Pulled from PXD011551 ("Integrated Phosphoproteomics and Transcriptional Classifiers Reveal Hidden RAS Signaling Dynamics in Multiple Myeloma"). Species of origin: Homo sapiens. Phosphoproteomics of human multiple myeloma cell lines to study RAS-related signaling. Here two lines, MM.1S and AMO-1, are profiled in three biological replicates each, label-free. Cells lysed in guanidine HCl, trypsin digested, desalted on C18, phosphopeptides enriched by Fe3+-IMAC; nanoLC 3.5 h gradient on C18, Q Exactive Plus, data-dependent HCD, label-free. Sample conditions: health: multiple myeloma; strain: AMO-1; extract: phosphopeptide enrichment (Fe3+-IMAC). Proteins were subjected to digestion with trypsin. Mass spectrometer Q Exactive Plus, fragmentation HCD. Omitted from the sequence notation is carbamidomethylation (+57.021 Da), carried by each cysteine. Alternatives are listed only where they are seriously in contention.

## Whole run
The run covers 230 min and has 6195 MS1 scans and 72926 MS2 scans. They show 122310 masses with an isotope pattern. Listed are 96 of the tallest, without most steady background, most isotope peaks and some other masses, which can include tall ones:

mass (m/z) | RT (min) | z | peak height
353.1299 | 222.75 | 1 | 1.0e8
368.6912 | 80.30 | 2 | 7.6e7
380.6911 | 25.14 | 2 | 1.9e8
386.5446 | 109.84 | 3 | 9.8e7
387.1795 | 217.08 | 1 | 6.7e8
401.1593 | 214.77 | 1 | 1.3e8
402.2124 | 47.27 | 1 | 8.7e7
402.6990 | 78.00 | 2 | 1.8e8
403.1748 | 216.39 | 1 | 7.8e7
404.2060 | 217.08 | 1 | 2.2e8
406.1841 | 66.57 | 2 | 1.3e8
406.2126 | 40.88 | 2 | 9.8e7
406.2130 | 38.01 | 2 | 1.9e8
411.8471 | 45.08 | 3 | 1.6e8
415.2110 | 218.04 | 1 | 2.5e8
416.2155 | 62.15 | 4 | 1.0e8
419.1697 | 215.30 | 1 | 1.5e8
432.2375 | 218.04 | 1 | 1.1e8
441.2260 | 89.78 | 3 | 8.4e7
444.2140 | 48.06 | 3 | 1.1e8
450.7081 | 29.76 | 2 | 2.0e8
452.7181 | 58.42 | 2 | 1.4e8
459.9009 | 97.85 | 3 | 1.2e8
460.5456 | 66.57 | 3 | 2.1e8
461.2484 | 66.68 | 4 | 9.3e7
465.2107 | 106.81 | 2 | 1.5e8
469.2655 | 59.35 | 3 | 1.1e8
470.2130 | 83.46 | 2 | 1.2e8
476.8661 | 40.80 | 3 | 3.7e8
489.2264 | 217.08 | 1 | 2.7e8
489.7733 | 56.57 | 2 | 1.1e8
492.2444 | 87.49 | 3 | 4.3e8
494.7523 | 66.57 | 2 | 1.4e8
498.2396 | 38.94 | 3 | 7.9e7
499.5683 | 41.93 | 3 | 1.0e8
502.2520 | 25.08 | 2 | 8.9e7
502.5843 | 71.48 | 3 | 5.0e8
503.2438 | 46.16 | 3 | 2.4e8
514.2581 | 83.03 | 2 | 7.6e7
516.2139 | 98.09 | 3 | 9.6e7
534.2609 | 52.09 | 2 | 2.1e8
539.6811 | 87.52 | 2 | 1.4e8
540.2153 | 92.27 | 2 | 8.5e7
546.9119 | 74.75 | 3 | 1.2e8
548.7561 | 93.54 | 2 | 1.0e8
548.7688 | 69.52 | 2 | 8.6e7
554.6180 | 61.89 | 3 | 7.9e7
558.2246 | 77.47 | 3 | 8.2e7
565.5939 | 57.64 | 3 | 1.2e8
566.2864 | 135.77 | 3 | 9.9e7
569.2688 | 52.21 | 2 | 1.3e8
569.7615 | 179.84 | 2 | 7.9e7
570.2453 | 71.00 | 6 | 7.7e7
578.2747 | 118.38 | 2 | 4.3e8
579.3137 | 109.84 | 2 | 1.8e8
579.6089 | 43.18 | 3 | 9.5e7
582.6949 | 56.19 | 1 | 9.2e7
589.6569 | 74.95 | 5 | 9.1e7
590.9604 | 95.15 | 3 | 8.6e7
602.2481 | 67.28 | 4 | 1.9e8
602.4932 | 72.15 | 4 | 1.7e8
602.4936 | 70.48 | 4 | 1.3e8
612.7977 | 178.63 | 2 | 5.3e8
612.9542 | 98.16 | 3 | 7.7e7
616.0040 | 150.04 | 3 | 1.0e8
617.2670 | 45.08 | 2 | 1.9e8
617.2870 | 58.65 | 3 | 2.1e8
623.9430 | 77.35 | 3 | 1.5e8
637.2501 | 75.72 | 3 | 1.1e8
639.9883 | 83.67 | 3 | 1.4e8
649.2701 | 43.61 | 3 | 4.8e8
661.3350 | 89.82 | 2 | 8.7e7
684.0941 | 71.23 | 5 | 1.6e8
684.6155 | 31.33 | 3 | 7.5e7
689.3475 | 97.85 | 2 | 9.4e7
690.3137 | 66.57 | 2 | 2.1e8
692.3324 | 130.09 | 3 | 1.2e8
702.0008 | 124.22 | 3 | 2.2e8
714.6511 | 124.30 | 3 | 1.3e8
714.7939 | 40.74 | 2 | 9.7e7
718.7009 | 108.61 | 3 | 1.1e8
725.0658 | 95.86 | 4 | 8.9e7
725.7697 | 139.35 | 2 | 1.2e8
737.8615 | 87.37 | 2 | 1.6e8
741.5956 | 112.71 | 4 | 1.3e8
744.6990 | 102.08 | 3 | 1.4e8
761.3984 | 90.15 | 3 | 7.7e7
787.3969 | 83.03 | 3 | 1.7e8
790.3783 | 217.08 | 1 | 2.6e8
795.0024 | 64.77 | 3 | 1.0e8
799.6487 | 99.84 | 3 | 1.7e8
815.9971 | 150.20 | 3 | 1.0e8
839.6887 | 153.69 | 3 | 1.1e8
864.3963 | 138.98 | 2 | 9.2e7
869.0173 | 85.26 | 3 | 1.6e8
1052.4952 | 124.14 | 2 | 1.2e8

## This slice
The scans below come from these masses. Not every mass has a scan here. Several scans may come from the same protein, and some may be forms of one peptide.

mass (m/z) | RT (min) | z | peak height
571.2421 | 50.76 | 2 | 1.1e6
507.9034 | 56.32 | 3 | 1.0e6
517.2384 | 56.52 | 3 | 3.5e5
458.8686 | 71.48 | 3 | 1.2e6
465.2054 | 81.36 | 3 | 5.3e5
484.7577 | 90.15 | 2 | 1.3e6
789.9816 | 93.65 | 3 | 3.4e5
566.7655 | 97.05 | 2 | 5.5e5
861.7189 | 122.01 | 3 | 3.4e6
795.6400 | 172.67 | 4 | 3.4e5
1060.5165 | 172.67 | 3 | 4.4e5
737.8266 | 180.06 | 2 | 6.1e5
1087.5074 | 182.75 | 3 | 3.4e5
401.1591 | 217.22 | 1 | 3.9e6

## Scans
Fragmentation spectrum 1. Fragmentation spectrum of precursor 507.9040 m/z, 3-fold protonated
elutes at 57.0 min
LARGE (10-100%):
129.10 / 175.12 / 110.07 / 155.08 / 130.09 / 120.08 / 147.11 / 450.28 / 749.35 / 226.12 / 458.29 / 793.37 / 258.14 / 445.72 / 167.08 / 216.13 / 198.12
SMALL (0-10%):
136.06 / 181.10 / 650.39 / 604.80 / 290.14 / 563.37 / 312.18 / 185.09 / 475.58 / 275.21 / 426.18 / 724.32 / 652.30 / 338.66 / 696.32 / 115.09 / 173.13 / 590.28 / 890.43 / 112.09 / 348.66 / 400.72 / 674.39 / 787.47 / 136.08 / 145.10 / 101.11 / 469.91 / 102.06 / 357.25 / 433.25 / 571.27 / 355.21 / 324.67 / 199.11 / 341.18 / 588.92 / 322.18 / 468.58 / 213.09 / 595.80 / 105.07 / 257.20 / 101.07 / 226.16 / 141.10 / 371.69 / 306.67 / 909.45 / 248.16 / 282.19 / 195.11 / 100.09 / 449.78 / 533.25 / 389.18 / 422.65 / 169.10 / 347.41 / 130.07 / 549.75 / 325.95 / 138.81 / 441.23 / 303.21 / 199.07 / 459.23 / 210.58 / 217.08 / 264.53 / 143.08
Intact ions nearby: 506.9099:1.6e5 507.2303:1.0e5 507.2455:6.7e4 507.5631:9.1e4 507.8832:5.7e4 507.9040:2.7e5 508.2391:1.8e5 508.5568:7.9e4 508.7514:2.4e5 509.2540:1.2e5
Fragment matches:
| m/z | ion |
|---|---|
| 129.10 | y1-18 |
| 130.09 | y1-17 |
| 120.08 | F immonium |
| 147.11 | y1 |
| 450.28 | y3 |
| 216.13 | b2 |
| 198.12 | b2-18 |
| 650.39 | y5 |
| 604.80 | y11-98^2+ |
| 563.37 | y4 |
| 590.28 | b6 |
| 112.09 | R-17 immonium |
| 101.11 | K immonium |
| 102.06 | E immonium |
| 433.25 | y3-17 |
| 199.11 | b2-17 |
| 282.19 | y4^2+ |
| 533.25 | b5 |
| 303.21 | y2 |
| 143.08 | b3-18^2+ |
Candidate sequences:
- SKSETGDS(+79.97)SIFRK (confidence 65%)
- SKS(+79.97)ETGDSSIFRK (confidence 20%)
- SKSET(+79.97)GDSSIFRK (confidence 10%)
The fragments leave the site open.
Source protein: Signal-induced proliferation-associated 1-like protein 1 (SIPA1L1, O43166)

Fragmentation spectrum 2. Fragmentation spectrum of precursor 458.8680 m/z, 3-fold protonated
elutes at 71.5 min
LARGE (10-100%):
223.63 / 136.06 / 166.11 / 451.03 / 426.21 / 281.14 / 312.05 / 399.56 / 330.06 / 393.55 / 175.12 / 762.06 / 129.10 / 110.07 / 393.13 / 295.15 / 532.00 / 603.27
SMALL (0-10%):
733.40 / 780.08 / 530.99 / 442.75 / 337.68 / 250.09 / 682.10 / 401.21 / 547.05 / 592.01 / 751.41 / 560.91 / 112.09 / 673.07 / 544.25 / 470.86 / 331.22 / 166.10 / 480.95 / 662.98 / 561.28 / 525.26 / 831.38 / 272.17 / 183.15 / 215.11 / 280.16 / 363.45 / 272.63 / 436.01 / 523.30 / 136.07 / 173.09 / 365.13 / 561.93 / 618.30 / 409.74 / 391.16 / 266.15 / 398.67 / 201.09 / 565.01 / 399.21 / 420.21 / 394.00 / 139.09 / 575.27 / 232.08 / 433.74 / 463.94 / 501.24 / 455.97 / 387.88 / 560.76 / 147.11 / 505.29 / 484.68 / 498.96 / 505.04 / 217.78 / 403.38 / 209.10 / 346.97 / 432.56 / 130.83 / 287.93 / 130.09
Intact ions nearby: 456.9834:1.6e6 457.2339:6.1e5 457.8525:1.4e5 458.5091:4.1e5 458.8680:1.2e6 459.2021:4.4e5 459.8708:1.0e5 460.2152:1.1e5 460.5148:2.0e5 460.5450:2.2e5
Fragment matches:
| m/z | ion |
|---|---|
| 223.63 | y3^2+ |
| 166.11 | y2^2+ |
| 426.21 | precursor-98^3+ |
| 281.14 | y4^2+ |
| 175.12 | y1 |
| 112.09 | R-17 immonium |
| 544.25 | y4-17 |
| 331.22 | y2 |
| 561.28 | y4 |
| 215.11 | y3-17^2+ |
| 272.63 | y4-17^2+ |
| 501.24 | y8-17^2+ |
Candidate sequences:
- (+42.01)-FS(+79.97)WLGTDDRR (confidence 55%)
- something else (confidence 45%)
Source protein: EH domain-containing protein 3 (EHD3, Q9NZN3), if the peptide is right

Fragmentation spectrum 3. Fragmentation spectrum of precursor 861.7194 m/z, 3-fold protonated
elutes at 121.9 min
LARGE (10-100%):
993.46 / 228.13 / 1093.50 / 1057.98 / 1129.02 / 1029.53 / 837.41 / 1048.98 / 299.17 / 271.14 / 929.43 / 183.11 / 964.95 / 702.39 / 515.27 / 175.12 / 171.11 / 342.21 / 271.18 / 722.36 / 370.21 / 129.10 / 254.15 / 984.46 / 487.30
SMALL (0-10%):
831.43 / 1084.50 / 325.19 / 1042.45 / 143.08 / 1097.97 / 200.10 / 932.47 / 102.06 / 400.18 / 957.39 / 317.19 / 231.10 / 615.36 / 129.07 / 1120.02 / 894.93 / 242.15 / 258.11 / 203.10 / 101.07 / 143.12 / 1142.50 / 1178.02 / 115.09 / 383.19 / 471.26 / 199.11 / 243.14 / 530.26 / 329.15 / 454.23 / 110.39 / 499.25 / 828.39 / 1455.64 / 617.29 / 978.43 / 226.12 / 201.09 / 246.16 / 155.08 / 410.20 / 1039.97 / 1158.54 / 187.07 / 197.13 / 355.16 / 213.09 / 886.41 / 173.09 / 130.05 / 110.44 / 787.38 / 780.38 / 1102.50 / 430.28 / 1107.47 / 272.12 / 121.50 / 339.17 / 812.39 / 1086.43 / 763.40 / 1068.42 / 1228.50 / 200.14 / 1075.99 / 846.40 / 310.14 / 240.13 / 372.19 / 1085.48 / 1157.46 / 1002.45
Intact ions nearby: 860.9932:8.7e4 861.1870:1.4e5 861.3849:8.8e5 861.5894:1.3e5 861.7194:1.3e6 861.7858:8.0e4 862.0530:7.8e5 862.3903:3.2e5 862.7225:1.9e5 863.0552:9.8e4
Fragment matches:
| m/z | ion |
|---|---|
| 993.46 | y19-98^2+ |
| 228.13 | b3 |
| 1093.50 | y21-98^2+ |
| 1057.98 | y20-98^2+ |
| 1129.02 | y22-98^2+ |
| 1029.53 | y10 |
| 837.41 | y15^2+ |
| 299.17 | b4 |
| 929.43 | y17-98^2+ |
| 964.95 | y18-98^2+ |
| 702.39 | y7 |
| 515.27 | y10^2+ |
| 175.12 | y1 |
| 171.11 | int(AV) |
| 342.21 | a5 |
| 271.18 | a4 |
| 722.36 | y13^2+ |
| 370.21 | b5 |
| 487.30 | y5 |
| 831.43 | y8 |
| 1084.50 | b22-98^2+ |
| 1042.45 | y19^2+ |
| 143.08 | int(AA) |
| 1097.97 | y20-18^2+ |
| 932.47 | y9 |
| 102.06 | E immonium |
| 317.19 | y3 |
| 231.10 | int(TE) |
| 615.36 | y6 |
| 129.07 | b2 |
| 1120.02 | b23-98^2+ |
| 894.93 | y16^2+ |
| 242.15 | int(AVA) |
| 258.11 | int(AEG) |
| 203.10 | int(TE-28) |
| 101.07 | a2 |
| 143.12 | int(AV-28) |
| 1142.50 | y21^2+ |
| 115.09 | int(AA-28) |
| 471.26 | a6 |
| 199.11 | int(PT) |
| 329.15 | int(AAEG) |
| 499.25 | b6 |
| 1455.64 | b15-98 |
| 978.43 | y17^2+ |
| 201.09 | int(AE) |
| 246.16 | y2 |
| 187.07 | int(EG) |
| 213.09 | int(TE-18) |
| 886.41 | y16-17^2+ |
| 173.09 | int(AE-28) |
| 430.28 | y4 |
| 272.12 | int(AAE) |
| 1068.42 | b21-17^2+ |
| 200.14 | a3 |
Candidate sequences:
- GAVAAEGAS(+79.97)DTEREEPTESQGLAAR picked at isotope +1 (confidence 90%)
Source protein: PHD and RING finger domain-containing protein 1 (PHRF1, Q9P1Y6)

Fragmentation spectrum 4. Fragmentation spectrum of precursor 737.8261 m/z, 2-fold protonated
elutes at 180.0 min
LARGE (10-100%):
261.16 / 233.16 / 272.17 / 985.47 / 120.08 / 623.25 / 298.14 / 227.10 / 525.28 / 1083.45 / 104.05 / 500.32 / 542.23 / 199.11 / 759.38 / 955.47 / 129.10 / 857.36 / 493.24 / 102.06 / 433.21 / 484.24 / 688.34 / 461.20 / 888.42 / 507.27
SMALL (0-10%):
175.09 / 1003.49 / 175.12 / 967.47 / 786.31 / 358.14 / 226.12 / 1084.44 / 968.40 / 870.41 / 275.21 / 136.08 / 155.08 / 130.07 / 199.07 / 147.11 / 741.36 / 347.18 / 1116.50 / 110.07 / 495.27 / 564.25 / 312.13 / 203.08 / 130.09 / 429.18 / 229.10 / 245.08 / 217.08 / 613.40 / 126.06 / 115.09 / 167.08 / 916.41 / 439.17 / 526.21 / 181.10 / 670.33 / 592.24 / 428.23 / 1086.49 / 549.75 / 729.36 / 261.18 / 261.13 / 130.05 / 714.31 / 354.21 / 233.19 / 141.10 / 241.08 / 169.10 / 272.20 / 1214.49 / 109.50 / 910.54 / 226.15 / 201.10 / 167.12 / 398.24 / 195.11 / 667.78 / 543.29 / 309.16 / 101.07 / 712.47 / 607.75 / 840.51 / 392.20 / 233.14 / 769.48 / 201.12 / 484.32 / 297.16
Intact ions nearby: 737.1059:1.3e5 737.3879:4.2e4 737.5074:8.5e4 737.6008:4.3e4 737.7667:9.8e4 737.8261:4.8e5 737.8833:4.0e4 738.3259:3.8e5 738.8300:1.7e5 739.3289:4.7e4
Fragment matches:
| m/z | ion |
|---|---|
| 261.16 | b2 |
| 233.16 | a2 |
| 272.17 | y2 |
| 985.47 | y9-98 |
| 120.08 | F immonium |
| 623.25 | y5 |
| 298.14 | int(PEA) |
| 227.10 | int(PE) |
| 525.28 | y5-98 |
| 1083.45 | y9 |
| 104.05 | M immonium |
| 542.23 | y9^2+ |
| 199.11 | int(PE-28) |
| 759.38 | y7-98 |
| 857.36 | y7 |
| 493.24 | y9-98^2+ |
| 102.06 | E immonium |
| 688.34 | y6-98 |
| 461.20 | int(PEAY) |
| 888.42 | y8-98 |
| 175.12 | y1 |
| 358.14 | int(MPE) |
| 136.08 | Y immonium |
| 429.18 | y7^2+ |
| 229.10 | int(MP) |
| 439.17 | y3 |
| 526.21 | y4 |
| 428.23 | y4-98 |
| 1214.49 | y10 |
| 201.10 | int(MP-28) |
| 607.75 | y10^2+ |
| 392.20 | b3 |
Candidate sequences:
- FLMPEAYPSS(+79.97)PR (confidence 98%)
Source protein: Signal-induced proliferation-associated 1-like protein 1 (SIPA1L1, O43166)

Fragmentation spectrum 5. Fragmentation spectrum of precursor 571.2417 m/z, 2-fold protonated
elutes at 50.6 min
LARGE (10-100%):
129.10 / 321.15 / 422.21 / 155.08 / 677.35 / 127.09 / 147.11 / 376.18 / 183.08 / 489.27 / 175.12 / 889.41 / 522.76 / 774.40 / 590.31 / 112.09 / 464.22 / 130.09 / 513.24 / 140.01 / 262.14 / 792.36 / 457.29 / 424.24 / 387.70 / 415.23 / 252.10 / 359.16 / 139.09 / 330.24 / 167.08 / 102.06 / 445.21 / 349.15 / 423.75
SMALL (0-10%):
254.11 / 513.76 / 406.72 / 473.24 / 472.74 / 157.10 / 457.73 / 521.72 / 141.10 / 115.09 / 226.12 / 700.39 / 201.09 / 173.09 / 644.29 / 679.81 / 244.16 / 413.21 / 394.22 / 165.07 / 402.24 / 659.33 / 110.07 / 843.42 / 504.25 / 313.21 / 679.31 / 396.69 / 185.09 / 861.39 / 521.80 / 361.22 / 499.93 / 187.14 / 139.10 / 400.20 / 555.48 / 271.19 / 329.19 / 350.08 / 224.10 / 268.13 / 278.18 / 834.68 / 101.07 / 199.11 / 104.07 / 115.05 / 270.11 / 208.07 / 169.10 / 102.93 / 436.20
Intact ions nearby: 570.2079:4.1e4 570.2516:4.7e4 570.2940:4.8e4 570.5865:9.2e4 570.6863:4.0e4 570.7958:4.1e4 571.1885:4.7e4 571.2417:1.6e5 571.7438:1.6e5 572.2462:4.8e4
Fragment matches:
| m/z | ion |
|---|---|
| 129.10 | y1-18 |
| 422.21 | y8-98^2+ |
| 677.35 | y6 |
| 147.11 | y1 |
| 376.18 | y3 |
| 183.08 | b2-18 |
| 489.27 | y4 |
| 774.40 | y7 |
| 590.31 | y5 |
| 130.09 | y1-17 |
| 262.14 | y2 |
| 387.70 | y7^2+ |
| 359.16 | y3-17 |
| 102.06 | a1 |
| 457.73 | y9-98^2+ |
| 201.09 | b2 |
| 173.09 | a2 |
| 659.33 | y6-18 |
| 843.42 | y8-98 |
| 350.08 | b3-18 |
| 270.11 | b3-98 |
Candidate sequences:
- EAS(+79.97)PSTLNDK (confidence 99%)
Source protein: Ataxin-1 (ATXN1, P54253)

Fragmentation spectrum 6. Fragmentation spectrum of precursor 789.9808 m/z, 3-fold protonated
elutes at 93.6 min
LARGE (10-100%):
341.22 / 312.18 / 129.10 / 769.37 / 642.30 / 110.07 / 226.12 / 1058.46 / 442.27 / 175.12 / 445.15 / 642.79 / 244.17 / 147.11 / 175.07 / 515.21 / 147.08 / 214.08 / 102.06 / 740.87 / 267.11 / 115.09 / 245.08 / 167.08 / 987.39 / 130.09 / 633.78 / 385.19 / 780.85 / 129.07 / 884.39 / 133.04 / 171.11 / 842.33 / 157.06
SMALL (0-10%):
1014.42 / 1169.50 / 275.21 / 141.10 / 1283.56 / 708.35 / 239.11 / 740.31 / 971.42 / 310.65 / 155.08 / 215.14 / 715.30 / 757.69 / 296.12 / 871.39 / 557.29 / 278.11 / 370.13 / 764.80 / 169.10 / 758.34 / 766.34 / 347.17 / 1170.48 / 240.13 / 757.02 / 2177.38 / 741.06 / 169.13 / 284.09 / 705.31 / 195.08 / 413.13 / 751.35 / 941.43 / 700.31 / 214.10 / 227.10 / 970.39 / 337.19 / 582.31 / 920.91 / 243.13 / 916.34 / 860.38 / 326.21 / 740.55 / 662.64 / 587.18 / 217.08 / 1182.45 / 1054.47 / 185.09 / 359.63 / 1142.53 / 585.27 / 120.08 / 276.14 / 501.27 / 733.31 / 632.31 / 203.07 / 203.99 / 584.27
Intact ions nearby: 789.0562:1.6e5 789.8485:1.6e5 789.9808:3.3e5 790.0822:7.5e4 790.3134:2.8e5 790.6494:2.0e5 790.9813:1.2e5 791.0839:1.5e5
Fragment matches:
| m/z | ion |
|---|---|
| 341.22 | y3 |
| 129.10 | y1-18 |
| 769.37 | y7 |
| 642.30 | y12^2+ |
| 1058.46 | y10 |
| 442.27 | y4 |
| 244.17 | y2 |
| 147.11 | y1 |
| 175.07 | b2 |
| 515.21 | int(PQSSD) |
| 147.08 | a2 |
| 214.08 | b3-18 |
| 987.39 | b11-98 |
| 130.09 | y1-17 |
| 633.78 | y12-17^2+ |
| 385.19 | y7^2+ |
| 884.39 | y8 |
| 133.04 | C(cam) immonium |
| 171.11 | y3^2+ |
| 157.06 | b2-18 |
| 1169.50 | y11-17 |
| 1283.56 | y12 |
| 971.42 | y9 |
| 557.29 | y5 |
Candidate sequences:
- SSGSSGCPS(+79.97)PTPQSSDPDDTPPK (confidence 65%)
- SSGSSGCPSPT(+79.97)PQSSDPDDTPPK (confidence 10%)
- SSGSS(+79.97)GCPSPTPQSSDPDDTPPK (confidence 10%)
- SSGS(+79.97)SGCPSPTPQSSDPDDTPPK (confidence 5%)
The fragments leave the site open.
Source protein: Chromobox protein homolog 6 (CBX6, O95503)

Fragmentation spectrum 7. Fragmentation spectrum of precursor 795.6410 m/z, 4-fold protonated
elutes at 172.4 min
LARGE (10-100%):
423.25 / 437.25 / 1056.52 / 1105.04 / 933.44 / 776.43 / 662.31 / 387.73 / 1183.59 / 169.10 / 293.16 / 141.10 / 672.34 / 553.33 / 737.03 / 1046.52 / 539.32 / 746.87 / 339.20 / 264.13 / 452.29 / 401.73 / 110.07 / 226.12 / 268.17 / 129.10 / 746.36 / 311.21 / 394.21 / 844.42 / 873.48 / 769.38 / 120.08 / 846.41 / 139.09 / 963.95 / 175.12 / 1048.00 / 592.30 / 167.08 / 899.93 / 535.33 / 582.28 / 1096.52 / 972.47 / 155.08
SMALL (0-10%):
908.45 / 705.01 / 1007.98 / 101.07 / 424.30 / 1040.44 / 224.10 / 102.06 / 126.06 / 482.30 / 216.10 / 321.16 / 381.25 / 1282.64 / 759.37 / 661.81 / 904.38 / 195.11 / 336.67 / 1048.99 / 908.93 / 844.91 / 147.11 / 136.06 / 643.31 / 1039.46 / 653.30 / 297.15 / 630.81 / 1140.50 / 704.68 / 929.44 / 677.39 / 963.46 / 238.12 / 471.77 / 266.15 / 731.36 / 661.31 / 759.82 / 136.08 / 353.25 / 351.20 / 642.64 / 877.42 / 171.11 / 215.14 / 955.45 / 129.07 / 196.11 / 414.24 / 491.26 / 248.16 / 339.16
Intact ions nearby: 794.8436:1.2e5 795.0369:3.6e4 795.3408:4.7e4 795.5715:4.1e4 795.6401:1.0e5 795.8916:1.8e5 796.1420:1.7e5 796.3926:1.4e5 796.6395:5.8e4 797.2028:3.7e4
Fragment matches:
| m/z | ion |
|---|---|
| 1056.52 | y19^2+ |
| 1105.04 | y20^2+ |
| 933.44 | y9 |
| 776.43 | b9-98 |
| 1183.59 | y11 |
| 169.10 | b2 |
| 141.10 | a2 |
| 672.34 | y6 |
| 553.33 | b6 |
| 737.03 | y20^3+ |
| 1046.52 | y10 |
| 339.20 | b4 |
| 452.29 | b5 |
| 110.07 | H immonium |
| 226.12 | b3 |
| 268.17 | int(PGL) |
| 311.21 | a4 |
| 394.21 | int(PPAQ) |
| 844.42 | y15^2+ |
| 873.48 | b10-98 |
| 769.38 | y21^3+ |
| 846.41 | y8 |
| 963.95 | y17-17^2+ |
| 175.12 | y1 |
| 1048.00 | y19-17^2+ |
| 592.30 | y11^2+ |
| 899.93 | y16-17^2+ |
| 535.33 | b6-18 |
| 1096.52 | y20-17^2+ |
| 972.47 | y17^2+ |
| 155.08 | int(PG) |
| 908.45 | y16^2+ |
| 705.01 | y19^3+ iso1 |
| 1007.98 | y18^2+ |
| 101.07 | Q immonium |
| 482.30 | int(PGLIT) |
| 216.10 | int(NT) |
| 381.25 | int(PGLI) |
| 1282.64 | y12 |
| 759.37 | y7 |
| 195.11 | int(PP) |
| 336.67 | y6^2+ |
| 297.15 | int(PAQ) |
| 704.68 | y19^3+ |
| 963.46 | y17-18^2+ |
| 266.15 | int(PPA) |
| 136.08 | Y immonium |
| 171.11 | int(GL) |
| 215.14 | int(IT) |
| 491.26 | int(PPPAQ) |
Candidate sequences:
- APGLITPGS(+79.97)PPPAQQNQYVHISSSPQNTGR (confidence 95%)
Source protein: Ataxin-1 (ATXN1, P54253)

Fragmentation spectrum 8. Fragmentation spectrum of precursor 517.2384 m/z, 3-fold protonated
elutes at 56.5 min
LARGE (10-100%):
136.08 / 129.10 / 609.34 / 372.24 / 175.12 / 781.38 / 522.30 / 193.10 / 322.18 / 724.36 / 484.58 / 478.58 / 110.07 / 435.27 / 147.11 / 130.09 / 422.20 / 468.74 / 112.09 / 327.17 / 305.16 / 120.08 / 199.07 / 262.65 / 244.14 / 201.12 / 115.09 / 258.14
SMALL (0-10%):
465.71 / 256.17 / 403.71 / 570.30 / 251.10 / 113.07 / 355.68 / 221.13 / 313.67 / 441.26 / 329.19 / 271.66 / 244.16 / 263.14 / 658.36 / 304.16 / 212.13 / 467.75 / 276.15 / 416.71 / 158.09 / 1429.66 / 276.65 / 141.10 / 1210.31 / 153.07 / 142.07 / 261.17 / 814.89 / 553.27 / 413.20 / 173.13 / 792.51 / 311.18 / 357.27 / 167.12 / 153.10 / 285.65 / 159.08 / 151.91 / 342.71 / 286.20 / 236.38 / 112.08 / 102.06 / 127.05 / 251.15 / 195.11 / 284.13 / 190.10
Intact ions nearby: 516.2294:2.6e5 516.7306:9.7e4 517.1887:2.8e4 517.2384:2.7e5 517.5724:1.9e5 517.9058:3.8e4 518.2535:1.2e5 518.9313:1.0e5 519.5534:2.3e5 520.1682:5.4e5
Fragment matches:
| m/z | ion |
|---|---|
| 609.34 | y5 |
| 372.24 | b3 |
| 175.12 | y1 |
| 781.38 | y7 |
| 522.30 | y4 |
| 322.18 | y2 |
| 724.36 | y6 |
| 484.58 | precursor-98^3+ |
| 435.27 | y3 |
| 422.20 | b8-98^2+ |
| 112.09 | R-17 immonium |
| 305.16 | y2-17 |
| 120.08 | F immonium |
| 244.14 | b2 |
| 201.12 | int(SI) |
| 570.30 | b5-98 |
| 221.13 | b4-98^2+ |
| 441.26 | b4-98 |
| 158.09 | y1-17 |
| 173.13 | int(SI-28) |
| 285.65 | b5-98^2+ |
| 159.08 | int(TG) |
| 102.06 | E immonium |
Candidate sequences:
- RSKS(+79.97)ETGDSSIFR (confidence 98%)
Source protein: Signal-induced proliferation-associated 1-like protein 1 (SIPA1L1, O43166)

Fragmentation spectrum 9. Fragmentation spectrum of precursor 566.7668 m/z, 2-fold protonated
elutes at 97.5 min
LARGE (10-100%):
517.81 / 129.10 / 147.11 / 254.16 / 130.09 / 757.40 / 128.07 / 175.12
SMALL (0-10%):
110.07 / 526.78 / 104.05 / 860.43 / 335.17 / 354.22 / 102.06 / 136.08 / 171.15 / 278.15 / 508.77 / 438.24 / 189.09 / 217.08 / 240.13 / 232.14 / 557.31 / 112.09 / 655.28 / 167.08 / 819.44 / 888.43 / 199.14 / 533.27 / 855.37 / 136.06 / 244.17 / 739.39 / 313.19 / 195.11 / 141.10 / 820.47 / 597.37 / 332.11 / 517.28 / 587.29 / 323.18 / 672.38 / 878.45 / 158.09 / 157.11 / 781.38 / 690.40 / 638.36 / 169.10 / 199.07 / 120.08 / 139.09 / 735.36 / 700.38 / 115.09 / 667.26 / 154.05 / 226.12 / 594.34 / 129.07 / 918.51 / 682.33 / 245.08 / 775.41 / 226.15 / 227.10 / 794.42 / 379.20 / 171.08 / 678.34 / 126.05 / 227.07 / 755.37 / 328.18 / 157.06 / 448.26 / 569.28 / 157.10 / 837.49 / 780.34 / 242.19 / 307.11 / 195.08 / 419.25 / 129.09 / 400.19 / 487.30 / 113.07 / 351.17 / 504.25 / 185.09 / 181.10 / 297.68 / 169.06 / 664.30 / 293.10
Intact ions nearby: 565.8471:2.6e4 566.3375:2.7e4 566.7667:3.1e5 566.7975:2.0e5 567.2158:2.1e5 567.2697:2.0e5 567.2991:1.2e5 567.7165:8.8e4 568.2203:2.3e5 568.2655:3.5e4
Fragment matches:
| m/z | ion |
|---|---|
| 129.10 | y1-18 |
| 147.11 | y1 |
| 254.16 | b2 |
| 130.09 | y1-17 |
| 757.40 | b7-98 |
| 104.05 | M immonium |
| 335.17 | y3 |
| 136.08 | Y immonium |
| 278.15 | y2 |
| 112.09 | R-17 immonium |
| 888.43 | b8-98 |
| 855.37 | b7 |
| 587.29 | b5-98 |
| 323.18 | b3-98 |
| 878.45 | y8-98 |
| 781.38 | y7-98 |
| 700.38 | b6-98 |
| 667.26 | b5-18 |
| 379.20 | b7-98^2+ |
| 448.26 | y4 |
| 780.34 | b6-18 |
Candidate sequences:
- RPS(+79.97)YTLGMK (confidence 85%)
- RPSYT(+79.97)LGMK (confidence 15%)
The fragments leave the site open.
Source protein: Signal-induced proliferation-associated 1-like protein 1 (SIPA1L1, O43166)

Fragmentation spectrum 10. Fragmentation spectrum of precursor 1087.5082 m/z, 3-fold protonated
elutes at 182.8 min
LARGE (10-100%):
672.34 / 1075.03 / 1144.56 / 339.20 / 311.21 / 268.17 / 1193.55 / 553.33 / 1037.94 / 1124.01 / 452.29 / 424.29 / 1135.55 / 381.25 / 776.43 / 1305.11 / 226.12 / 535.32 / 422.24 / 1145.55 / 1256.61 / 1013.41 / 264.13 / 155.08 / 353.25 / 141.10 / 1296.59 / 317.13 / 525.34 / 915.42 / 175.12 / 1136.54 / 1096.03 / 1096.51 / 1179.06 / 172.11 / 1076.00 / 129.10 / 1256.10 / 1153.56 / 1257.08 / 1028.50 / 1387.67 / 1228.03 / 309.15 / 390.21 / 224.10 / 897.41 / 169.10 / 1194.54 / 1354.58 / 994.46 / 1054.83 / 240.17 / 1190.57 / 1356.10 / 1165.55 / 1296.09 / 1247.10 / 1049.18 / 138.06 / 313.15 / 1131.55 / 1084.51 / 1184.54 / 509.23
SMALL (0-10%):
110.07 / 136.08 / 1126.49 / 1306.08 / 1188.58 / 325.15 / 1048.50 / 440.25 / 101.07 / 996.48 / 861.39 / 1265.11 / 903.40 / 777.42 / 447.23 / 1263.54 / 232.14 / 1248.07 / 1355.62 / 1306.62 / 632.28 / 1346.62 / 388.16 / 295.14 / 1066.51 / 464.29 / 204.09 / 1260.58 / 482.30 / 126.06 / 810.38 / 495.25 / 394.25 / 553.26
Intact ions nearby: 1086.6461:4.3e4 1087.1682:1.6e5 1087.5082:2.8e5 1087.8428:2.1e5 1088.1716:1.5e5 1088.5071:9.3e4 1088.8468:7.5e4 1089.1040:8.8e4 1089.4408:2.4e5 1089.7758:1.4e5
Fragment matches:
| m/z | ion |
|---|---|
| 672.34 | y6 |
| 1144.56 | y21-98^2+ |
| 339.20 | b4 |
| 311.21 | a4 |
| 268.17 | int(PGL) |
| 1193.55 | y21^2+ |
| 553.33 | b6 |
| 452.29 | b5 |
| 424.29 | a5 |
| 381.25 | int(PGLI) |
| 776.43 | b9-98 |
| 1305.11 | y24-98^2+ |
| 226.12 | b3 |
| 535.32 | b6-18 |
| 141.10 | a2 |
| 525.34 | a6 |
| 915.42 | y9-98 |
| 175.12 | y1 |
| 1096.03 | y20-98^2+ |
| 1096.51 | y19^2+ |
| 1028.50 | y10-98 |
| 169.10 | b2 |
| 1184.54 | y21-18^2+ |
| 110.07 | H immonium |
| 136.08 | Y immonium |
| 1126.49 | y10 |
| 101.07 | Q immonium |
| 447.23 | y4 |
| 1263.54 | y11 |
| 232.14 | y2 |
| 1355.62 | y25-98^2+ |
| 632.28 | y11^2+ |
| 482.30 | int(PGLIT) |
Candidate sequences:
- APGLITPGS(+79.97)PPPAQQNQYVHISSS(+79.97)PQNTGR picked at isotope +1 (confidence 65%)
- APGLITPGS(+79.97)PPPAQQNQYVHIS(+79.97)SSPQNTGR picked at isotope +1 (confidence 15%)
- APGLITPGS(+79.97)PPPAQQNQYVHISS(+79.97)SPQNTGR picked at isotope +1 (confidence 15%)
The fragments leave the site open.
Source protein: Ataxin-1 (ATXN1, P54253)

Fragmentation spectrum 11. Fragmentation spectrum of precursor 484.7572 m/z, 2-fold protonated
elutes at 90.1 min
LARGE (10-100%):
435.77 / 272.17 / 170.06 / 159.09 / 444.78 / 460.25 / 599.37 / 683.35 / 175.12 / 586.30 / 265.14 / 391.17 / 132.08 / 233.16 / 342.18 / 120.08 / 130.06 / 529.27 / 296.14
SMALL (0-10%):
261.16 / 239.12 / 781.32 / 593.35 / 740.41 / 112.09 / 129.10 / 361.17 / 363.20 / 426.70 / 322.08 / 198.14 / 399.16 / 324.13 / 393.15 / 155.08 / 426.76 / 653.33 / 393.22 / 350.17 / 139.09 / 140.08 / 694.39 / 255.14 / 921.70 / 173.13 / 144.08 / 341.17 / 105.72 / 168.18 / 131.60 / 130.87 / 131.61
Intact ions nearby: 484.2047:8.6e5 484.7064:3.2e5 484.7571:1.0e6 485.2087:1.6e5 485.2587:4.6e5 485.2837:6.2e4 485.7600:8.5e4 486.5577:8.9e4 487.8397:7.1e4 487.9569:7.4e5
Fragment matches: no assignments
Candidate sequences: not identified

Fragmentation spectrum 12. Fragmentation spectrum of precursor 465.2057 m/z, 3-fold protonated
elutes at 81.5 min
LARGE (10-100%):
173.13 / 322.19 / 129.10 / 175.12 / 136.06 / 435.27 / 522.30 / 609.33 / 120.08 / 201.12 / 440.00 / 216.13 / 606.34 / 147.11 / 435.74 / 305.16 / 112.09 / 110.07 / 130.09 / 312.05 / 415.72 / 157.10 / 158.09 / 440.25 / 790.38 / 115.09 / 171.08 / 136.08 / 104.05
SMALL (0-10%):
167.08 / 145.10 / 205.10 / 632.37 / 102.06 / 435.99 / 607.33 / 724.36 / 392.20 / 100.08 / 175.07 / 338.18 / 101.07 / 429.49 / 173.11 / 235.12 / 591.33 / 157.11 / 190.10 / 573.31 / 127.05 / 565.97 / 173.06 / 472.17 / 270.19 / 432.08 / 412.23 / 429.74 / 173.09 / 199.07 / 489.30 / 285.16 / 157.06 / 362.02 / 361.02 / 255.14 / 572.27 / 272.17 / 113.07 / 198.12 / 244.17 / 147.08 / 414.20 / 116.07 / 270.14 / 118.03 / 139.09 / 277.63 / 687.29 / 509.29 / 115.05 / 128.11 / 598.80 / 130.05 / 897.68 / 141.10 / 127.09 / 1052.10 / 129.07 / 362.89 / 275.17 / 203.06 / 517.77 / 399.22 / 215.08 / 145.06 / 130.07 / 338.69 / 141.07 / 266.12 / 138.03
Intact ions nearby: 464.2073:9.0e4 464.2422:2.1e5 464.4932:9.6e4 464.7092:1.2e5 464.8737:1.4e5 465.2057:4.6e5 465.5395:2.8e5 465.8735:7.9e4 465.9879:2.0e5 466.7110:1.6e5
Against scan 8, this peptide measures about 156.10 Da lighter. The peaks in common include that scan's y1, y2, y3, y4, y5 and y6. Moved by the same mass: scan 8's b3 to 216.13 (b2 here).
Fragment matches:
| m/z | ion |
|---|---|
| 322.19 | y2 |
| 175.12 | y1 |
| 435.27 | y3 |
| 522.30 | y4 |
| 609.33 | y5 |
| 120.08 | F immonium |
| 216.13 | b2 |
| 305.16 | y2-17 |
| 112.09 | R-17 immonium |
| 158.09 | y1-17 |
| 102.06 | E immonium |
| 724.36 | y6 |
| 591.33 | y5-18 |
| 157.11 | y1-18 |
| 285.16 | b3-98 |
| 572.27 | b6-98 |
| 198.12 | b2-18 |
| 414.20 | b4-98 |
| 687.29 | b7-98 |
Candidate sequences:
- SKS(+79.97)ETGDSSIFR (confidence 60%)
- SKSET(+79.97)GDSSIFR (confidence 35%)
The fragments leave the site open.
Source protein: Signal-induced proliferation-associated 1-like protein 1 (SIPA1L1, O43166)

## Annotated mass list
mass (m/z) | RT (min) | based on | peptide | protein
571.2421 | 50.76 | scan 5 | EAS(+79.97)PSTLNDK | ATXN1
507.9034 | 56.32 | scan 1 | SKSETGDS(+79.97)SIFRK (site uncertain) | SIPA1L1
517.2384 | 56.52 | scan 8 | RSKS(+79.97)ETGDSSIFR | SIPA1L1
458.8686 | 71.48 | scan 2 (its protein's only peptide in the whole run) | (+42.01)-FS(+79.97)WLGTDDRR (uncertain) | EHD3, if the peptide is right (rests on one peptide)
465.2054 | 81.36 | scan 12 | SKS(+79.97)ETGDSSIFR (site uncertain) | SIPA1L1
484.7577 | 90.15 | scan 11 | no label | -
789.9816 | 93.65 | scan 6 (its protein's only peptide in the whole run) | SSGSSGCPS(+79.97)PTPQSSDPDDTPPK (site uncertain) | CBX6 (rests on one peptide)
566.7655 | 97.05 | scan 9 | RPS(+79.97)YTLGMK (site uncertain) | SIPA1L1
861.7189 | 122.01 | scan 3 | GAVAAEGAS(+79.97)DTEREEPTESQGLAAR picked at isotope +1 | PHRF1
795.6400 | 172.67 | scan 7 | APGLITPGS(+79.97)PPPAQQNQYVHISSSPQNTGR | ATXN1
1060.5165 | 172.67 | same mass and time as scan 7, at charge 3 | APGLITPGS(+79.97)PPPAQQNQYVHISSSPQNTGR | ATXN1
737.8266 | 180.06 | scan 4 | FLMPEAYPSS(+79.97)PR | SIPA1L1
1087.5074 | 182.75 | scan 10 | APGLITPGS(+79.97)PPPAQQNQYVHISSS(+79.97)PQNTGR picked at isotope +1 (site uncertain) | ATXN1
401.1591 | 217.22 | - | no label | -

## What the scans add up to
- Scans 1, 4, 8, 9 and 12: 5 peptides of Signal-induced proliferation-associated 1-like protein 1 (SIPA1L1, O43166). These scans cover residues 153-164, 285-298 and 1630-1638 of its 1804 residues.
- Scans 5, 7 and 10: 2 peptides of Ataxin-1 (ATXN1, P54253). These scans cover residues 230-259 and 404-413 of its 815 residues.